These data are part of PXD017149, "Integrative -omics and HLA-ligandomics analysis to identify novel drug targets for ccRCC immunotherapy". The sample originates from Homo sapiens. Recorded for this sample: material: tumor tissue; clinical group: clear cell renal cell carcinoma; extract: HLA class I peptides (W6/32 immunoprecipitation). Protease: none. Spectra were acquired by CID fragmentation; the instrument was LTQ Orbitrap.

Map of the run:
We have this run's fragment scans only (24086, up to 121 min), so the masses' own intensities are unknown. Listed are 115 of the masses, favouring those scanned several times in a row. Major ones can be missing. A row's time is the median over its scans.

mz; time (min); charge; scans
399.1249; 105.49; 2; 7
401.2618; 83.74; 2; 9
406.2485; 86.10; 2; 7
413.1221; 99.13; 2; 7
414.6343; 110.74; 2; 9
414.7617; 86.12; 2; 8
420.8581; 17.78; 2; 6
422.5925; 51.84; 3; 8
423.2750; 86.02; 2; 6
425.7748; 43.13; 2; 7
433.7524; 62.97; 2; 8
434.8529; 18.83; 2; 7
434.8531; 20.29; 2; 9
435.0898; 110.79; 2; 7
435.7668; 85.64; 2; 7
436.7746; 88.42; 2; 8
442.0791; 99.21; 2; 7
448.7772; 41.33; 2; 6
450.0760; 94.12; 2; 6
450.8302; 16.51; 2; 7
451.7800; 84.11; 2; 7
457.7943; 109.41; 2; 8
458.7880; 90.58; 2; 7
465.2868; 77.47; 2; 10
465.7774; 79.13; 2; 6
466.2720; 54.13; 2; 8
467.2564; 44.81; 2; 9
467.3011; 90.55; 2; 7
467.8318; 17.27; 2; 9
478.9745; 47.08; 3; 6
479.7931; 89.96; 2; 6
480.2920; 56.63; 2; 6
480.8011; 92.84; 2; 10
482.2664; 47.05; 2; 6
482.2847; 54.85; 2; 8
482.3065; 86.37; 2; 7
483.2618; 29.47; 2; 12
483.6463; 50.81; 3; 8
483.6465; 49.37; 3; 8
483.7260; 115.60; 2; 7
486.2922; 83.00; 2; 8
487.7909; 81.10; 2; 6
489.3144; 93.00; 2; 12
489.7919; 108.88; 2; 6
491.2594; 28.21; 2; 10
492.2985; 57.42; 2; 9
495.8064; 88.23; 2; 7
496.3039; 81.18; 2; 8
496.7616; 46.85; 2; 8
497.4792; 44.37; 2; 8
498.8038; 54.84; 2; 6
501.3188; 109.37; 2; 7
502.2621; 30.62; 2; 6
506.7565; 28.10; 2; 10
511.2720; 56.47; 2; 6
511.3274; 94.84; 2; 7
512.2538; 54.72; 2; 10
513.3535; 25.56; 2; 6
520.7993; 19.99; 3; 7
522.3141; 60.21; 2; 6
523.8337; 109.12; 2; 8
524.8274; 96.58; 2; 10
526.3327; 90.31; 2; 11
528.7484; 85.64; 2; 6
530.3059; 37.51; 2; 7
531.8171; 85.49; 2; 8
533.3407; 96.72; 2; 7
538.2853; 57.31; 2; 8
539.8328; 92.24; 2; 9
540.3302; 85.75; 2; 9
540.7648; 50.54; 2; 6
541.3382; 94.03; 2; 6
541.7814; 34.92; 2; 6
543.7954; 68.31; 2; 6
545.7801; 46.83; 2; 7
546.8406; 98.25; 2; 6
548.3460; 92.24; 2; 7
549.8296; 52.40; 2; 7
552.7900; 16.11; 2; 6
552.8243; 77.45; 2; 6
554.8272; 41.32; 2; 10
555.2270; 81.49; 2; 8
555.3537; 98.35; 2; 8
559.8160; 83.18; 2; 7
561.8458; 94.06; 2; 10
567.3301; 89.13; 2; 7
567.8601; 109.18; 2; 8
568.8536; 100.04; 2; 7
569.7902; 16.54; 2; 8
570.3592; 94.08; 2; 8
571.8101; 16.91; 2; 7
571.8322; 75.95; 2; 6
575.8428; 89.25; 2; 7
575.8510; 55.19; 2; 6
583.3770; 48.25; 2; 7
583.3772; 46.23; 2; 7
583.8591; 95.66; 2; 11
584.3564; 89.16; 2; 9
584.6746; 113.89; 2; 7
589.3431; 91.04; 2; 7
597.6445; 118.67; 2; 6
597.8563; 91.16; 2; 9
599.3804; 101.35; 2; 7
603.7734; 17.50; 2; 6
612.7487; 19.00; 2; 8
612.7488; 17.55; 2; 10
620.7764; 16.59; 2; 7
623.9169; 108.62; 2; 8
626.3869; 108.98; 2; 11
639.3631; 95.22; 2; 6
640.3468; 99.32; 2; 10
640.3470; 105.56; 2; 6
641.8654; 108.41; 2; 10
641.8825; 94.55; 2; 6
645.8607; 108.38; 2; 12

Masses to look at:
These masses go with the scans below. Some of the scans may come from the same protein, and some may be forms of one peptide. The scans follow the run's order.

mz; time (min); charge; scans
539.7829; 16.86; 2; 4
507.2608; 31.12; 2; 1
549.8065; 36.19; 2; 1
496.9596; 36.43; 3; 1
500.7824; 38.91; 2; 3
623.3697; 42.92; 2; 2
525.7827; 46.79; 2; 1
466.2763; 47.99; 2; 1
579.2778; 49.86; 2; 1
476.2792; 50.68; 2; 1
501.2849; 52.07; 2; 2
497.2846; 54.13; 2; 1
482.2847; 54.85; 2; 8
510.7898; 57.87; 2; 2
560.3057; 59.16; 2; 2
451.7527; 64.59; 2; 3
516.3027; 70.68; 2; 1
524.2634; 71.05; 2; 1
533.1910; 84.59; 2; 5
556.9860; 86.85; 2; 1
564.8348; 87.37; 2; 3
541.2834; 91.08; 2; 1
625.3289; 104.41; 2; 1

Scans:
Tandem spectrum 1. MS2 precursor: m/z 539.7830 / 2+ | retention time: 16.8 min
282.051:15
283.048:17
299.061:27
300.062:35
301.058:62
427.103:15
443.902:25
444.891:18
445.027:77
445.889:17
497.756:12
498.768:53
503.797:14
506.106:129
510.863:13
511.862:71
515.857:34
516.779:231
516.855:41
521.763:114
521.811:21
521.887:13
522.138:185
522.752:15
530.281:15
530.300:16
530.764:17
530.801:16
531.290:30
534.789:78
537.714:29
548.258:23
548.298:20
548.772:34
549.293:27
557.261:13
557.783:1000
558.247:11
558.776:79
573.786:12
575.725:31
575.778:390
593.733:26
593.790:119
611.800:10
Peptide candidates: unknown

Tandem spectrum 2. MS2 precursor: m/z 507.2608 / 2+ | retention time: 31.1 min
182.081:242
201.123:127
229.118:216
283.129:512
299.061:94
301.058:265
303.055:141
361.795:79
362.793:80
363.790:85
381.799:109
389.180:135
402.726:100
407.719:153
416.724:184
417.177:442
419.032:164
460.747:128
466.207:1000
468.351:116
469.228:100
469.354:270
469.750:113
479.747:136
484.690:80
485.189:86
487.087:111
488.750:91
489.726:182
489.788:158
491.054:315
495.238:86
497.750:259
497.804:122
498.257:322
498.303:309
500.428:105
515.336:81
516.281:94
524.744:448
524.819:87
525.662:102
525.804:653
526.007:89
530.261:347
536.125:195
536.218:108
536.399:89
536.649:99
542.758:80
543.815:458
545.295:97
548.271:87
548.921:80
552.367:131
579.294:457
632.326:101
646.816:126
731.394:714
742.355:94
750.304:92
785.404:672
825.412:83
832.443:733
Peptide candidates:
* VEKSTSVTY | 99%
Protein: Versican core protein (VCAN, P13611)
Ions assigned: 182.081 = y1 | 201.123 = a2 | 229.118 = b2 | 283.129 = y2 | 407.719 = b8-H2O(2+) | 416.724 = b8(2+) | 469.228 = y4 | 498.257 = precursor-H2O(2+) | 545.295 = b5 | 632.326 = b6 | 731.394 = b7 | 785.404 = y7 | 832.443 = b8

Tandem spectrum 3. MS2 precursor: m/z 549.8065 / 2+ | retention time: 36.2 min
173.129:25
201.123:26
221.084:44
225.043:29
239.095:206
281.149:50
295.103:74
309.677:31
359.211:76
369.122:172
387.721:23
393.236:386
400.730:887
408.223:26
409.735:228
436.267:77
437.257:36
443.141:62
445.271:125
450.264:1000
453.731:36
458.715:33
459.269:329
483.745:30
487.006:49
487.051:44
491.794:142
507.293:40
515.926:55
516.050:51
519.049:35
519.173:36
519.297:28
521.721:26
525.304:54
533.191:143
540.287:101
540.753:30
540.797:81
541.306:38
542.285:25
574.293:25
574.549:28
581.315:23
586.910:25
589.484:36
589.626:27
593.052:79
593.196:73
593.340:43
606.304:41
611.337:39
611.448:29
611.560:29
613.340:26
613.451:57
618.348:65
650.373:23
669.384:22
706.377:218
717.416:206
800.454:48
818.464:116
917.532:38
Peptide candidates:
* RVHPQVTVY | 99%
Protein: HLA class II histocompatibility antigen, DR beta 3 chain (HLA-DRB3, P79483)
Ions assigned: 173.129 = VT-CO internal | 201.123 = VT internal | 281.149 = y2 | 309.677 = b5(2+) | 359.211 = b6(2+) | 393.236 = b3 | 400.730 = b7-H2O(2+) | 409.735 = b7(2+) | 450.264 = b8-H2O(2+) | 459.269 = b8(2+) | 525.304 = PQVTV internal | 540.797 = precursor-H2O(2+) | 618.348 = b5 | 706.377 = y6 | 717.416 = b6 | 800.454 = b7-H2O | 818.464 = b7 | 917.532 = b8

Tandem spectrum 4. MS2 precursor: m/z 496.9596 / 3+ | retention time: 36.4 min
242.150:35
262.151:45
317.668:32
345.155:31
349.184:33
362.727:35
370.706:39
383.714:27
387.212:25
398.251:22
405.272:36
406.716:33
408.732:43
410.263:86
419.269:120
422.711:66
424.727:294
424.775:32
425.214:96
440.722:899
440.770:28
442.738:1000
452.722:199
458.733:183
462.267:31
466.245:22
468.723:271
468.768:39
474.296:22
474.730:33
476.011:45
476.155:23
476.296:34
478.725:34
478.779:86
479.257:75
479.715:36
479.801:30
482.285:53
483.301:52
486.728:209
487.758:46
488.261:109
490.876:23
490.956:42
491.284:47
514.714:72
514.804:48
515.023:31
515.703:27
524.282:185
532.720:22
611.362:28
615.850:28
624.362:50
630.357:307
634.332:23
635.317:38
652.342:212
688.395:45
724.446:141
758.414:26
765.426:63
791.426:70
Peptide candidates:
* IQRTPKIQVYSR | 99%
Protein: Beta-2-microglobulin (B2M, P61769)
Ions assigned: 242.150 = b2 | 262.151 = y2 | 317.668 = y5-H2O(2+) | 362.727 = b6(2+) | 398.251 = b3 | 410.263 = b7-H2O(2+) | 419.269 = b7(2+) | 425.214 = y3 | 474.296 = b8-H2O(2+) | 483.301 = b8(2+) | 490.956 = precursor-H2O(3+) | 491.284 = precursor-NH3(3+) | 524.282 = y4 | 615.850 = y10-NH3(2+) | 624.362 = y10(2+) | 634.332 = y5-H2O | 635.317 = y5-NH3 | 652.342 = y5 | 688.395 = y11(2+) | 724.446 = b6 | 765.426 = y6

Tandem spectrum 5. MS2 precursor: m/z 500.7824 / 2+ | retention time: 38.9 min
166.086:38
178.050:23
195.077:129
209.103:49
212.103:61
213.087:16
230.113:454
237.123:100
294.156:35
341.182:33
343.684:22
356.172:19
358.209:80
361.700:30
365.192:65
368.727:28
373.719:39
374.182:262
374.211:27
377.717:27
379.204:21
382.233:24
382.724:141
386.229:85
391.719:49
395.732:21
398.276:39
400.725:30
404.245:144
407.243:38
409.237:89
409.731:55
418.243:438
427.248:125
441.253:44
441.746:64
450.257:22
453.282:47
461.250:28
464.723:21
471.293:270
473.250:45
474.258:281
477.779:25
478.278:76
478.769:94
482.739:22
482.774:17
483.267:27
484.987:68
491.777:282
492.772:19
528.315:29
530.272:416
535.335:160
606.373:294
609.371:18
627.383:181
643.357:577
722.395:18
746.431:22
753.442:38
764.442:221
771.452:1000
Peptide candidates:
* TQKIGVHAF | 99%
Protein: Ubiquitin-like protein ISG15 (ISG15, P05161)
Ions assigned: 166.086 = y1 | 209.103 = HA internal | 212.103 = b2-H2O | 213.087 = b2-NH3 | 230.113 = b2 | 237.123 = y2 | 294.156 = GVH internal | 341.182 = b3-NH3 | 356.172 = y3-H2O | 358.209 = b3 | 365.192 = GVHA internal | 373.719 = b7-H2O(2+) | 374.182 = y3 | 374.211 = b7-NH3(2+) | 377.717 = y7-NH3(2+) | 382.724 = b7(2+) | 386.229 = y7(2+) | 398.276 = KIGV internal | 407.243 = IGVH internal | 409.237 = b8-H2O(2+) | 409.731 = b8-NH3(2+) | 418.243 = b8(2+) | 441.746 = y8-NH3(2+) | 450.257 = y8(2+) | 453.282 = b4-H2O | 471.293 = b4 | 473.250 = y4 | 491.777 = precursor-H2O(2+) | 528.315 = b5 | 530.272 = y5 | 609.371 = b6-H2O | 627.383 = b6 | 643.357 = y6 | 746.431 = b7-H2O | 764.442 = b7 | 771.452 = y7

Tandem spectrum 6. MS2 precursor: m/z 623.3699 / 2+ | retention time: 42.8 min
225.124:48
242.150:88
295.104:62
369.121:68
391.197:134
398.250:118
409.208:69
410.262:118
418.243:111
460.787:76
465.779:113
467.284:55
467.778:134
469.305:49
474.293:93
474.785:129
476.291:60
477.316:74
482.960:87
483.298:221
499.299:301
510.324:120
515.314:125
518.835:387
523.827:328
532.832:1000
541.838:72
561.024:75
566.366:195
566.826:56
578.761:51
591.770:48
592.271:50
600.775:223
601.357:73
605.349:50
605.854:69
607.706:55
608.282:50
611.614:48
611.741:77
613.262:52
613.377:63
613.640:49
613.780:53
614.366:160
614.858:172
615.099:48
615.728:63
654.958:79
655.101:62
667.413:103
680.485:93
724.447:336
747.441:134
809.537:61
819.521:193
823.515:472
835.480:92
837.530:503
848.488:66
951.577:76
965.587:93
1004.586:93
Compared with scan 4, the neutral mass is about 243.13 Da lighter. The peaks in common include that scan's b2, b3, b6 and b8(2+). Moved by the same mass, divided by the ion's charge: that scan's y5 to 409.208 (y3 here), y11(2+) to 566.826 (y9(2+) here).
Peptide candidates:
* IQRTPKIQVY | 99%
Protein: Beta-2-microglobulin (B2M, P61769)
Ions assigned: 225.124 = b2-NH3 | 242.150 = b2 | 391.197 = y3-H2O | 398.250 = b3 | 409.208 = y3 | 410.262 = b7-H2O(2+) | 474.293 = b8-H2O(2+) | 474.785 = b8-NH3(2+) | 483.298 = b8(2+) | 499.299 = b4 | 523.827 = b9-H2O(2+) | 532.832 = b9(2+) | 566.366 = PKIQV internal | 566.826 = y9(2+) | 614.366 = precursor-H2O(2+) | 614.858 = precursor-NH3(2+) | 724.447 = b6 | 747.441 = y6 | 809.537 = a7 | 819.521 = b7-H2O | 837.530 = b7 | 848.488 = y7 | 965.587 = b8 | 1004.586 = y8

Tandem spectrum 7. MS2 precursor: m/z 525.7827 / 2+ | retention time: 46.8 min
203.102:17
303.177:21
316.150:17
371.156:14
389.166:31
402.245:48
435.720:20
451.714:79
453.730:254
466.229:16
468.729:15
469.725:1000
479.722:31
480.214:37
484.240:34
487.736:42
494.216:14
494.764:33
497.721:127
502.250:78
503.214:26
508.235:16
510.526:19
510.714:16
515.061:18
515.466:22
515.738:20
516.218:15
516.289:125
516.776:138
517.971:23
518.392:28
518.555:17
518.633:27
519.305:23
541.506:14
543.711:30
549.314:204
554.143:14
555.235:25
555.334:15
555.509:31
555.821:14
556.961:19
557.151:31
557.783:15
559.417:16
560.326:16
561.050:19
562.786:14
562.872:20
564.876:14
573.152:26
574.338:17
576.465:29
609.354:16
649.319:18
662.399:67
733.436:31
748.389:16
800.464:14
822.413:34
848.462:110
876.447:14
Peptide candidates:
* TTDAIFVQR | 99%
Protein: Plasminogen activator inhibitor 1 (SERPINE1, P05121)
Ions assigned: 203.102 = b2 | 303.177 = y2 | 371.156 = b4-H2O | 389.166 = b4 | 402.245 = y3 | 484.240 = b5-H2O | 502.250 = b5 | 516.776 = precursor-H2O(2+) | 549.314 = y4 | 649.319 = b6 | 662.399 = y5 | 733.436 = y6 | 748.389 = b7 | 848.462 = y7 | 876.447 = b8

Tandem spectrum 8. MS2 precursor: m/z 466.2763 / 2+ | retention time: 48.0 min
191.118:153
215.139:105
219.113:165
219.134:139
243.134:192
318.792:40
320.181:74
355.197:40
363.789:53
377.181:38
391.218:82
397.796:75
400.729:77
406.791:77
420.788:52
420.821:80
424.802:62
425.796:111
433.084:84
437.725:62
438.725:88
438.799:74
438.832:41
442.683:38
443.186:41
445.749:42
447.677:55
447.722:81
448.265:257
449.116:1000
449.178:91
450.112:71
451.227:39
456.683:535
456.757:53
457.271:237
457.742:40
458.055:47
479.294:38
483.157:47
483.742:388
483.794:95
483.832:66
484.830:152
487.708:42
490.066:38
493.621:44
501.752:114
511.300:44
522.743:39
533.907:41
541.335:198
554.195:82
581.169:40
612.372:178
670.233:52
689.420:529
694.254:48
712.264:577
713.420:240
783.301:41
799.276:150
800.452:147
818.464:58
Peptide candidates:
* LEKGLATSL | 95%
Protein: Spartin (SPART, Q8N0X7)
Ions assigned: 215.139 = a2 | 219.134 = y2 | 243.134 = b2 | 320.181 = y3 | 391.218 = y4 | 400.729 = b8(2+) | 457.271 = precursor-H2O(2+) | 541.335 = b5 | 612.372 = b6 | 689.420 = y7 | 713.420 = b7 | 800.452 = b8 | 818.464 = y8

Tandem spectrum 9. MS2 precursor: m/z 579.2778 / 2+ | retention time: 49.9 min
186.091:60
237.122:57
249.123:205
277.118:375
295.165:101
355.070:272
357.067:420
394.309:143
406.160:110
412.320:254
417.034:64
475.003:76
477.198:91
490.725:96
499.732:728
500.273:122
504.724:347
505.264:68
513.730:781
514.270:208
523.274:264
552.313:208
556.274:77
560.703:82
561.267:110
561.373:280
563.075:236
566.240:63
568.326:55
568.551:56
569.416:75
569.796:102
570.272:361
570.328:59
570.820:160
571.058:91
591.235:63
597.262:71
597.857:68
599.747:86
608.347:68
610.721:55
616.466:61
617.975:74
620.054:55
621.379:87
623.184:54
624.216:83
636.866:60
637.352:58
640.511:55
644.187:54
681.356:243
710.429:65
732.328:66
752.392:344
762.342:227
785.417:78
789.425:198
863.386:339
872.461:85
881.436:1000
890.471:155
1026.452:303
Peptide candidates:
* FEEAERTYL | 99%
Protein: WD repeat-containing protein 35 (WDR35, Q9P2L0)
Ions assigned: 249.123 = a2 | 277.118 = b2 | 295.165 = y2 | 406.160 = b3 | 477.198 = b4 | 504.724 = b8-H2O(2+) | 513.730 = b8(2+) | 552.313 = y4 | 570.272 = precursor-H2O(2+) | 681.356 = y5 | 752.392 = y6 | 762.342 = b6 | 863.386 = b7 | 881.436 = y7 | 1026.452 = b8

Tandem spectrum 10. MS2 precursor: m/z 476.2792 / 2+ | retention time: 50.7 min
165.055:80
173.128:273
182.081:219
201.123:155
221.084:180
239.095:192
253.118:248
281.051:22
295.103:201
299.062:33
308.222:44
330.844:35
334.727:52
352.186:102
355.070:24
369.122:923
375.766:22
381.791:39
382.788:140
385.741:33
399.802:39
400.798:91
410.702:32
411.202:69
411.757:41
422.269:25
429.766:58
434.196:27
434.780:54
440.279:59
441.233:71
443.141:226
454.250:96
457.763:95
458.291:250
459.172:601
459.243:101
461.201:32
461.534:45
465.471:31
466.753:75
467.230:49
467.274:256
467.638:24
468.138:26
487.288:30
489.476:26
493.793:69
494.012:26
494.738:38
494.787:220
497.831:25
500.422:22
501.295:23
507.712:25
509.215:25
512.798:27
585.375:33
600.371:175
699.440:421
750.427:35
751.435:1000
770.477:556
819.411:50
Peptide candidates:
* SISKALVAY | 99%
Protein: Small ribosomal subunit protein uS9 (RPS16, P62249)
Ions assigned: 173.128 = a2 | 182.081 = y1 | 201.123 = b2 | 253.118 = y2 | 352.186 = y3 | 385.741 = b8(2+) | 467.274 = precursor-H2O(2+) | 487.288 = b5 | 600.371 = b6 | 699.440 = b7 | 751.435 = y7 | 770.477 = b8

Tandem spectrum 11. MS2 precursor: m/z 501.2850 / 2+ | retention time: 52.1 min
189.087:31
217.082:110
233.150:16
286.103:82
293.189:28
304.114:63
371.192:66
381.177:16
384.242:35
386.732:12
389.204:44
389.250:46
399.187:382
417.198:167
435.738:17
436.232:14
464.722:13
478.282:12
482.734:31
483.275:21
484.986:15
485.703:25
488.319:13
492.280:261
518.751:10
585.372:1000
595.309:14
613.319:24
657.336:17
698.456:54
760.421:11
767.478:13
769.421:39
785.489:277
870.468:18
Peptide candidates:
* SESLPVRTL | 99%
Protein: Fibronectin type III domain-containing protein 3B (FNDC3B, Q53EP0)
Ions assigned: 189.087 = a2 | 217.082 = b2 | 233.150 = y2 | 286.103 = b3-H2O | 293.189 = y5(2+) | 304.114 = b3 | 384.242 = y7-H2O(2+) | 389.204 = a4 | 389.250 = y3 | 399.187 = b4-H2O | 417.198 = b4 | 435.738 = b8(2+) | 488.319 = y4 | 492.280 = precursor-H2O(2+) | 585.372 = y5 | 595.309 = b6-H2O | 613.319 = b6 | 698.456 = y6 | 767.478 = y7-H2O | 769.421 = b7 | 785.489 = y7 | 870.468 = b8

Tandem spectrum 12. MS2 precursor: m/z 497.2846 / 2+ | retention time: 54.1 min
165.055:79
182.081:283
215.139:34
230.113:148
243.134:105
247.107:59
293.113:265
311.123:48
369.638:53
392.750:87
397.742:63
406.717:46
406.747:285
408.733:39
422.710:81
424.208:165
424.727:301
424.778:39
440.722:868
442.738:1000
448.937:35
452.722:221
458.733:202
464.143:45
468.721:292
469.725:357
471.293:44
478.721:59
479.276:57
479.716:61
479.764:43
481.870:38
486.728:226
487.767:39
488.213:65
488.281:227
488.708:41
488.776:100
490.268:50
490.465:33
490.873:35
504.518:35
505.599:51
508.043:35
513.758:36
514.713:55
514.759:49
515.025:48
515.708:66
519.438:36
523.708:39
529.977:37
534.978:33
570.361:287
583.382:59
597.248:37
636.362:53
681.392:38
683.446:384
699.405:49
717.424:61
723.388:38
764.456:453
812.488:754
Peptide candidates:
* TQKLVLEY | 99%
Protein: Disabled homolog 2-interacting protein (DAB2IP, Q5VWQ8)
Ions assigned: 182.081 = y1 | 230.113 = b2 | 293.113 = y2-H2O | 311.123 = y2 | 397.742 = b7-H2O(2+) | 406.747 = b7(2+) | 424.208 = y3 | 471.293 = b4 | 488.281 = precursor-H2O(2+) | 488.776 = precursor-NH3(2+) | 570.361 = b5 | 636.362 = y5 | 683.446 = b6 | 764.456 = y6 | 812.488 = b7

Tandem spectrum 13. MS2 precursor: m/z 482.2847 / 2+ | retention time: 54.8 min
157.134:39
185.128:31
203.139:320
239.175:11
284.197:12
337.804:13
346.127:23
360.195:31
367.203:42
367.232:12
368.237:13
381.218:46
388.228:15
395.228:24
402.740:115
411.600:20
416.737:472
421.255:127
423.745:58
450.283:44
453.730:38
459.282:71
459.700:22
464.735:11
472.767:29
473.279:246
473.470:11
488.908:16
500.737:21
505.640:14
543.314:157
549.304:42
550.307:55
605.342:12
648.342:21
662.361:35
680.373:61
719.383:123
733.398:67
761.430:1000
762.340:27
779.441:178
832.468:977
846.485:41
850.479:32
Peptide candidates:
* LAVHPSGVAL | 99%
Protein: Ubiquitin-like protein ISG15 (ISG15, P05161)
Ions assigned: 157.134 = a2 | 185.128 = b2 | 203.139 = y2 | 284.197 = b3 | 381.218 = b8(2+) | 416.737 = b9(2+) | 421.255 = b4 | 473.279 = precursor-H2O(2+) | 543.314 = y6 | 605.342 = b6 | 662.361 = b7 | 680.373 = y7 | 761.430 = b8 | 779.441 = y8 | 832.468 = b9 | 850.479 = y9

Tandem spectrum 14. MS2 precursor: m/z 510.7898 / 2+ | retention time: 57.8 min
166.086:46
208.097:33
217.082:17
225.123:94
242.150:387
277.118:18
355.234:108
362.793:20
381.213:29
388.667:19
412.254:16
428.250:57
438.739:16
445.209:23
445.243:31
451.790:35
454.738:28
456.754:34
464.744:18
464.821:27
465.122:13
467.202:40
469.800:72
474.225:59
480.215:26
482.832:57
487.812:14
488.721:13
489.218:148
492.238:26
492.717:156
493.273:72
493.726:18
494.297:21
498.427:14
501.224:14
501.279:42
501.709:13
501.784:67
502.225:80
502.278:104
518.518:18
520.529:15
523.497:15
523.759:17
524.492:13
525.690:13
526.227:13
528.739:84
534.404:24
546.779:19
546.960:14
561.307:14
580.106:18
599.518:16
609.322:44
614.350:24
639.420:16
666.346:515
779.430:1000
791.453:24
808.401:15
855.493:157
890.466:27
Peptide candidates:
* LQIGVKSEF | 99%
Protein: AP-2 complex subunit alpha-1 (AP2A1, O95782)
Ions assigned: 166.086 = y1 | 217.082 = SE internal | 225.123 = b2-NH3 | 242.150 = b2 | 277.118 = y2-H2O | 355.234 = b3 | 381.213 = y7-H2O(2+) | 412.254 = b4 | 428.250 = b8(2+) | 445.243 = y8-H2O(2+) | 494.297 = b5-NH3 | 501.784 = precursor-H2O(2+) | 502.278 = precursor-NH3(2+) | 609.322 = y5 | 639.420 = b6 | 666.346 = y6 | 779.430 = y7 | 855.493 = b8 | 890.466 = y8-NH3

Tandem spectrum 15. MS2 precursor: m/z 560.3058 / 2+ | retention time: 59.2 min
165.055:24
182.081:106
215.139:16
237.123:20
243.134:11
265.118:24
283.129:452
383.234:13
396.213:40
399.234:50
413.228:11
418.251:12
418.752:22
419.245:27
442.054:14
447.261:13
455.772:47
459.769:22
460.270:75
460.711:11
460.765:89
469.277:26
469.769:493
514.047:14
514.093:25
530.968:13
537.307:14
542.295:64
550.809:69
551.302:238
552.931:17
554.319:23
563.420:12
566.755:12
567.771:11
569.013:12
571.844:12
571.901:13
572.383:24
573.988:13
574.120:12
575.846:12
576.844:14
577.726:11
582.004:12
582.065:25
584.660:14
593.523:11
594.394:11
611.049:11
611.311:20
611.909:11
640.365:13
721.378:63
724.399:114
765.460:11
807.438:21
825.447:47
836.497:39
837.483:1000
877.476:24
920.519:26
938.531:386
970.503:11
Peptide candidates:
* IERPDLITY | 99%
Protein: Actin-binding LIM protein 1 (ABLIM1, O14639)
Ions assigned: 182.081 = y1 | 215.139 = a2 | 243.134 = b2 | 265.118 = y2-H2O | 283.129 = y2 | 396.213 = y3 | 399.234 = b3 | 419.245 = b7(2+) | 460.765 = b8-H2O(2+) | 469.769 = b8(2+) | 551.302 = precursor-H2O(2+) | 611.311 = b5 | 721.378 = y6 | 724.399 = b6 | 837.483 = b7 | 877.476 = y7 | 920.519 = b8-H2O | 938.531 = b8

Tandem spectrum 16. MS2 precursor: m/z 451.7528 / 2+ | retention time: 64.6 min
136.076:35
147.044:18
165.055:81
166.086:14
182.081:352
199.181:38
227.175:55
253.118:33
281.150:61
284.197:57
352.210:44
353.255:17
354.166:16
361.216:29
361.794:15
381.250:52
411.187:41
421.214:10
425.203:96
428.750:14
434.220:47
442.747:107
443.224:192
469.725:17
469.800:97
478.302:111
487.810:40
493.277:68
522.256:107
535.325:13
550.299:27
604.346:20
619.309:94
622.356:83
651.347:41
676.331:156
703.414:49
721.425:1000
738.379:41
Peptide candidates:
* ILGPPGSVY | 99%
Protein: Ubiquitin-conjugating enzyme E2 E1 (UBE2E1, P51965) (or a close relative)
Ions assigned: 136.076 = immonium Y | 182.081 = y1 | 199.181 = a2 | 227.175 = b2 | 281.150 = y2 | 284.197 = b3 | 353.255 = a4 | 381.250 = b4 | 425.203 = y4 | 442.747 = precursor-H2O(2+) | 478.302 = b5 | 522.256 = y5 | 535.325 = b6 | 604.346 = b7-H2O | 619.309 = y6 | 622.356 = b7 | 676.331 = y7 | 703.414 = b8-H2O | 721.425 = b8

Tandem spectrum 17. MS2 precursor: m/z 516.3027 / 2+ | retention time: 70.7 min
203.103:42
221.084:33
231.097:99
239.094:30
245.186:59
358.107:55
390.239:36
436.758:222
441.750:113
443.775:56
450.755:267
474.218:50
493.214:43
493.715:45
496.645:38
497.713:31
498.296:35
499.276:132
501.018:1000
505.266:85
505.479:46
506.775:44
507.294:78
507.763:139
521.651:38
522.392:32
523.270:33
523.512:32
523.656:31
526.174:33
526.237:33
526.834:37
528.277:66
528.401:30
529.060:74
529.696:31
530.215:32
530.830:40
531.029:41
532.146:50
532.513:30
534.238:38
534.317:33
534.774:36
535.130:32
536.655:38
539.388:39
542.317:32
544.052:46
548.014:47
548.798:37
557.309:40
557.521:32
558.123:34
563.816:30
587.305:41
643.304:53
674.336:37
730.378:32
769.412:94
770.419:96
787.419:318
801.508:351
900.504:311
Peptide candidates:
* TEDKISLLL | 99%
Protein: Zinc finger C3HC-type protein 1 (ZC3HC1, Q86WB0)
Ions assigned: 203.103 = a2 | 231.097 = b2 | 245.186 = y2 | 441.750 = b8-H2O(2+) | 450.755 = b8(2+) | 474.218 = b4 | 507.294 = precursor-H2O(2+) | 587.305 = b5 | 674.336 = b6 | 769.412 = b7-H2O | 787.419 = b7 | 801.508 = y7 | 900.504 = b8

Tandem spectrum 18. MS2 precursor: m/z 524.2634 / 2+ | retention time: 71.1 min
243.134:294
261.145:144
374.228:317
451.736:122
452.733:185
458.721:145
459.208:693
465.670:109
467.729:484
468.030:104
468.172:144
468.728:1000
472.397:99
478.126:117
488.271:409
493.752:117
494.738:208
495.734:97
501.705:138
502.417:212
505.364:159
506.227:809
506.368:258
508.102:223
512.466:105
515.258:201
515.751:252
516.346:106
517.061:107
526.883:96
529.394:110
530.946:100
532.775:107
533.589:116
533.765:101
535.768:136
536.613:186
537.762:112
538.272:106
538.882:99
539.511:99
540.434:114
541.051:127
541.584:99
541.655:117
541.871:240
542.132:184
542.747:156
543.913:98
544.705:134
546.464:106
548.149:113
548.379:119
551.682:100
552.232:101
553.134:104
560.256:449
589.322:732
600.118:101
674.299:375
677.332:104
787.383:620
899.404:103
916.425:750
Peptide candidates:
* SEEITNIEL | 99%
Protein: GPI-anchor transamidase (PIGK, Q92643)
Ions assigned: 243.134 = y2-H2O | 261.145 = y2 | 374.228 = y3 | 459.208 = b4 | 488.271 = y4 | 515.258 = precursor-H2O(2+) | 515.751 = precursor-NH3(2+) | 560.256 = b5 | 589.322 = y5 | 674.299 = b6 | 787.383 = b7 | 899.404 = b8-NH3 | 916.425 = b8

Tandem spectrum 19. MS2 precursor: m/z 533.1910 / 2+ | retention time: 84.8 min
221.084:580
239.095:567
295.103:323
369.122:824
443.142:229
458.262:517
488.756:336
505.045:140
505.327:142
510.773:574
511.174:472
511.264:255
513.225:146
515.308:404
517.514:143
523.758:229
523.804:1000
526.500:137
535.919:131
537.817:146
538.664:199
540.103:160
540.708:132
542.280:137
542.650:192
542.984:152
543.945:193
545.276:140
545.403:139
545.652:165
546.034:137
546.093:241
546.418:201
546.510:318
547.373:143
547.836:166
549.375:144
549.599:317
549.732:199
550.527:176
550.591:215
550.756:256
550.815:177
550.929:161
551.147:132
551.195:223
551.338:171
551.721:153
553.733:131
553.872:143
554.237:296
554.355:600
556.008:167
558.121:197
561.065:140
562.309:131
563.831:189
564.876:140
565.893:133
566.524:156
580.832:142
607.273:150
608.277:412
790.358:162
Peptide candidates: unknown

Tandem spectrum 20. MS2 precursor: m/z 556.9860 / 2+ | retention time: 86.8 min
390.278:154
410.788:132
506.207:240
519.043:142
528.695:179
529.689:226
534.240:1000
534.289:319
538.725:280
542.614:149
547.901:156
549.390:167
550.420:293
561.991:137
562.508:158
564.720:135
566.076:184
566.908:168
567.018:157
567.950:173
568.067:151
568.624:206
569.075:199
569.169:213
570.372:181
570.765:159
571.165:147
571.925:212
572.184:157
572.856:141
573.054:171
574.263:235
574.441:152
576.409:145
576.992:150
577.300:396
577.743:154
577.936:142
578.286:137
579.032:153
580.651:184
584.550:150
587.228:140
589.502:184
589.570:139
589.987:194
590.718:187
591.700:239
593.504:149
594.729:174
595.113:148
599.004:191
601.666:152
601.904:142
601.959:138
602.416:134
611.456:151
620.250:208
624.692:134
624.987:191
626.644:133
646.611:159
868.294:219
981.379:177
Peptide candidates: no peptide assigned

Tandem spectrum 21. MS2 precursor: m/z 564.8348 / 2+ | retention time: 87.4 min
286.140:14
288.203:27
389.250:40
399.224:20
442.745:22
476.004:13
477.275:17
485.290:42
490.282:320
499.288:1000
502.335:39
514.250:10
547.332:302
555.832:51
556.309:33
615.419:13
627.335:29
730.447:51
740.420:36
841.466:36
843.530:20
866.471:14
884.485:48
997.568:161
Peptide candidates:
* GEVLDILTRL | 99%
Protein: Flotillin-1 (FLOT1, O75955)
Ions assigned: 286.140 = b3 | 288.203 = y2 | 389.250 = y3 | 399.224 = b4 | 490.282 = b9-H2O(2+) | 499.288 = b9(2+) | 502.335 = y4 | 514.250 = b5 | 555.832 = precursor-H2O(2+) | 615.419 = y5 | 627.335 = b6 | 730.447 = y6 | 740.420 = b7 | 841.466 = b8 | 843.530 = y7 | 997.568 = b9

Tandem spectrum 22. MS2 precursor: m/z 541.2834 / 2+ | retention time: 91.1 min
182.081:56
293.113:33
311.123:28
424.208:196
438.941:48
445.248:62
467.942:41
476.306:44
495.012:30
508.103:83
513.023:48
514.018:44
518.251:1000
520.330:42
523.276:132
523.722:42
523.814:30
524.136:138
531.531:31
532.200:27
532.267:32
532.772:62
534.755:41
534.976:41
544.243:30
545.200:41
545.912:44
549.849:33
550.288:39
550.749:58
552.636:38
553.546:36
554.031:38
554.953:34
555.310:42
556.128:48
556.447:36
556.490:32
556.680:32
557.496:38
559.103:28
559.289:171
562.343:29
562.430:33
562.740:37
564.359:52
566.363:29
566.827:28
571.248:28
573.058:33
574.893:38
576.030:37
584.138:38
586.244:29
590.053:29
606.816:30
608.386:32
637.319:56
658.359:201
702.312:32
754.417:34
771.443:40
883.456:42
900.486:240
Peptide candidates:
* SMILNVLEY | 99%
Protein: Proteasome inhibitor PI31 subunit (PSMF1, Q92530)
Ions assigned: 182.081 = y1 | 293.113 = y2-H2O | 311.123 = y2 | 424.208 = y3 | 445.248 = b4 | 523.276 = y4 | 532.772 = precursor-NH3(2+) | 559.289 = b5 | 637.319 = y5 | 658.359 = b6 | 754.417 = b7-NH3 | 771.443 = b7 | 883.456 = b8-NH3 | 900.486 = b8

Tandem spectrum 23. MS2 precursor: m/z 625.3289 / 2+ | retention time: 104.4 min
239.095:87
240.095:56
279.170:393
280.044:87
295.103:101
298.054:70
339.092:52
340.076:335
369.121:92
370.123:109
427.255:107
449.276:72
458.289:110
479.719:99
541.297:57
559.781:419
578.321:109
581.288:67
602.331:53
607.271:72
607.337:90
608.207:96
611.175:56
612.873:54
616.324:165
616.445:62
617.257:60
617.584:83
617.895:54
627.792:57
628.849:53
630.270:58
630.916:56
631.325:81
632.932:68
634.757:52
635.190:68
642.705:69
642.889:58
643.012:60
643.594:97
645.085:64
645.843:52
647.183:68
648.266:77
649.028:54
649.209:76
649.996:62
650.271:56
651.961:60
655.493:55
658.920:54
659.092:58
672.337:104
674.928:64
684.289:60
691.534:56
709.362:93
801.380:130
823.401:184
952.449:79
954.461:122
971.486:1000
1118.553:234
Peptide candidates:
* ALLENMEGLFL | 99%
Protein: Coatomer subunit zeta-1 (COPZ1, P61923)
Ions assigned: 279.170 = y2 | 427.255 = b4 | 449.276 = y4 | 541.297 = b5 | 578.321 = y5 | 616.324 = precursor-H2O(2+) | 672.337 = b6 | 709.362 = y6 | 801.380 = b7 | 823.401 = y7 | 952.449 = y8 | 954.461 = b9-NH3 | 971.486 = b9 | 1118.553 = b10

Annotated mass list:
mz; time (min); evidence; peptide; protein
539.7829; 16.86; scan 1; unassigned; -
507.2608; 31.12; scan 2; VEKSTSVTY; VCAN
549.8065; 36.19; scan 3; RVHPQVTVY; HLA-DRB3
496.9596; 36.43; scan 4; IQRTPKIQVYSR; B2M
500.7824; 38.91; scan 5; TQKIGVHAF; ISG15
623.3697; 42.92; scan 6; IQRTPKIQVY; B2M
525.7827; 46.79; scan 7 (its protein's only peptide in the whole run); TTDAIFVQR; SERPINE1 (rests on one peptide)
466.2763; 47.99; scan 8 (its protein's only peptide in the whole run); LEKGLATSL; SPART (rests on one peptide)
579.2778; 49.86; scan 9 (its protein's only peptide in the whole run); FEEAERTYL; WDR35 (rests on one peptide)
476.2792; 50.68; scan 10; SISKALVAY; RPS16
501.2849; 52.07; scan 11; SESLPVRTL; FNDC3B
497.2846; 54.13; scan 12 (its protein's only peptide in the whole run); TQKLVLEY; DAB2IP (rests on one peptide)
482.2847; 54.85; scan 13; LAVHPSGVAL; ISG15
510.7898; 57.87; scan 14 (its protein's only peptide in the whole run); LQIGVKSEF; AP2A1 (rests on one peptide)
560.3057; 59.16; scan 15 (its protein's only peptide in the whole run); IERPDLITY; ABLIM1 (rests on one peptide)
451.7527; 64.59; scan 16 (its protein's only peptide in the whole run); ILGPPGSVY; UBE2E1 (or a close relative) (rests on one peptide)
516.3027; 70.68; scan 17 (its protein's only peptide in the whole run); TEDKISLLL; ZC3HC1 (rests on one peptide)
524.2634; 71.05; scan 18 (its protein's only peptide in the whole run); SEEITNIEL; PIGK (rests on one peptide)
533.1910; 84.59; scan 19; unassigned; -
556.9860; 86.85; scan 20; unassigned; -
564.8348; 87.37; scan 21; GEVLDILTRL; FLOT1
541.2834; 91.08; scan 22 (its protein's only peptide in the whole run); SMILNVLEY; PSMF1 (rests on one peptide)
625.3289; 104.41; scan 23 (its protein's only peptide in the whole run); ALLENMEGLFL; COPZ1 (rests on one peptide)

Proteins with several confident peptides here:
- Scans 4 and 6: 2 peptides of Beta-2-microglobulin (B2M, P61769). These scans cover residues 21-32 of its 119 residues.
- Scans 5 and 13: 2 peptides of Ubiquitin-like protein ISG15 (ISG15, P05161). These scans cover residues 33-41 and 45-54 of its 165 residues.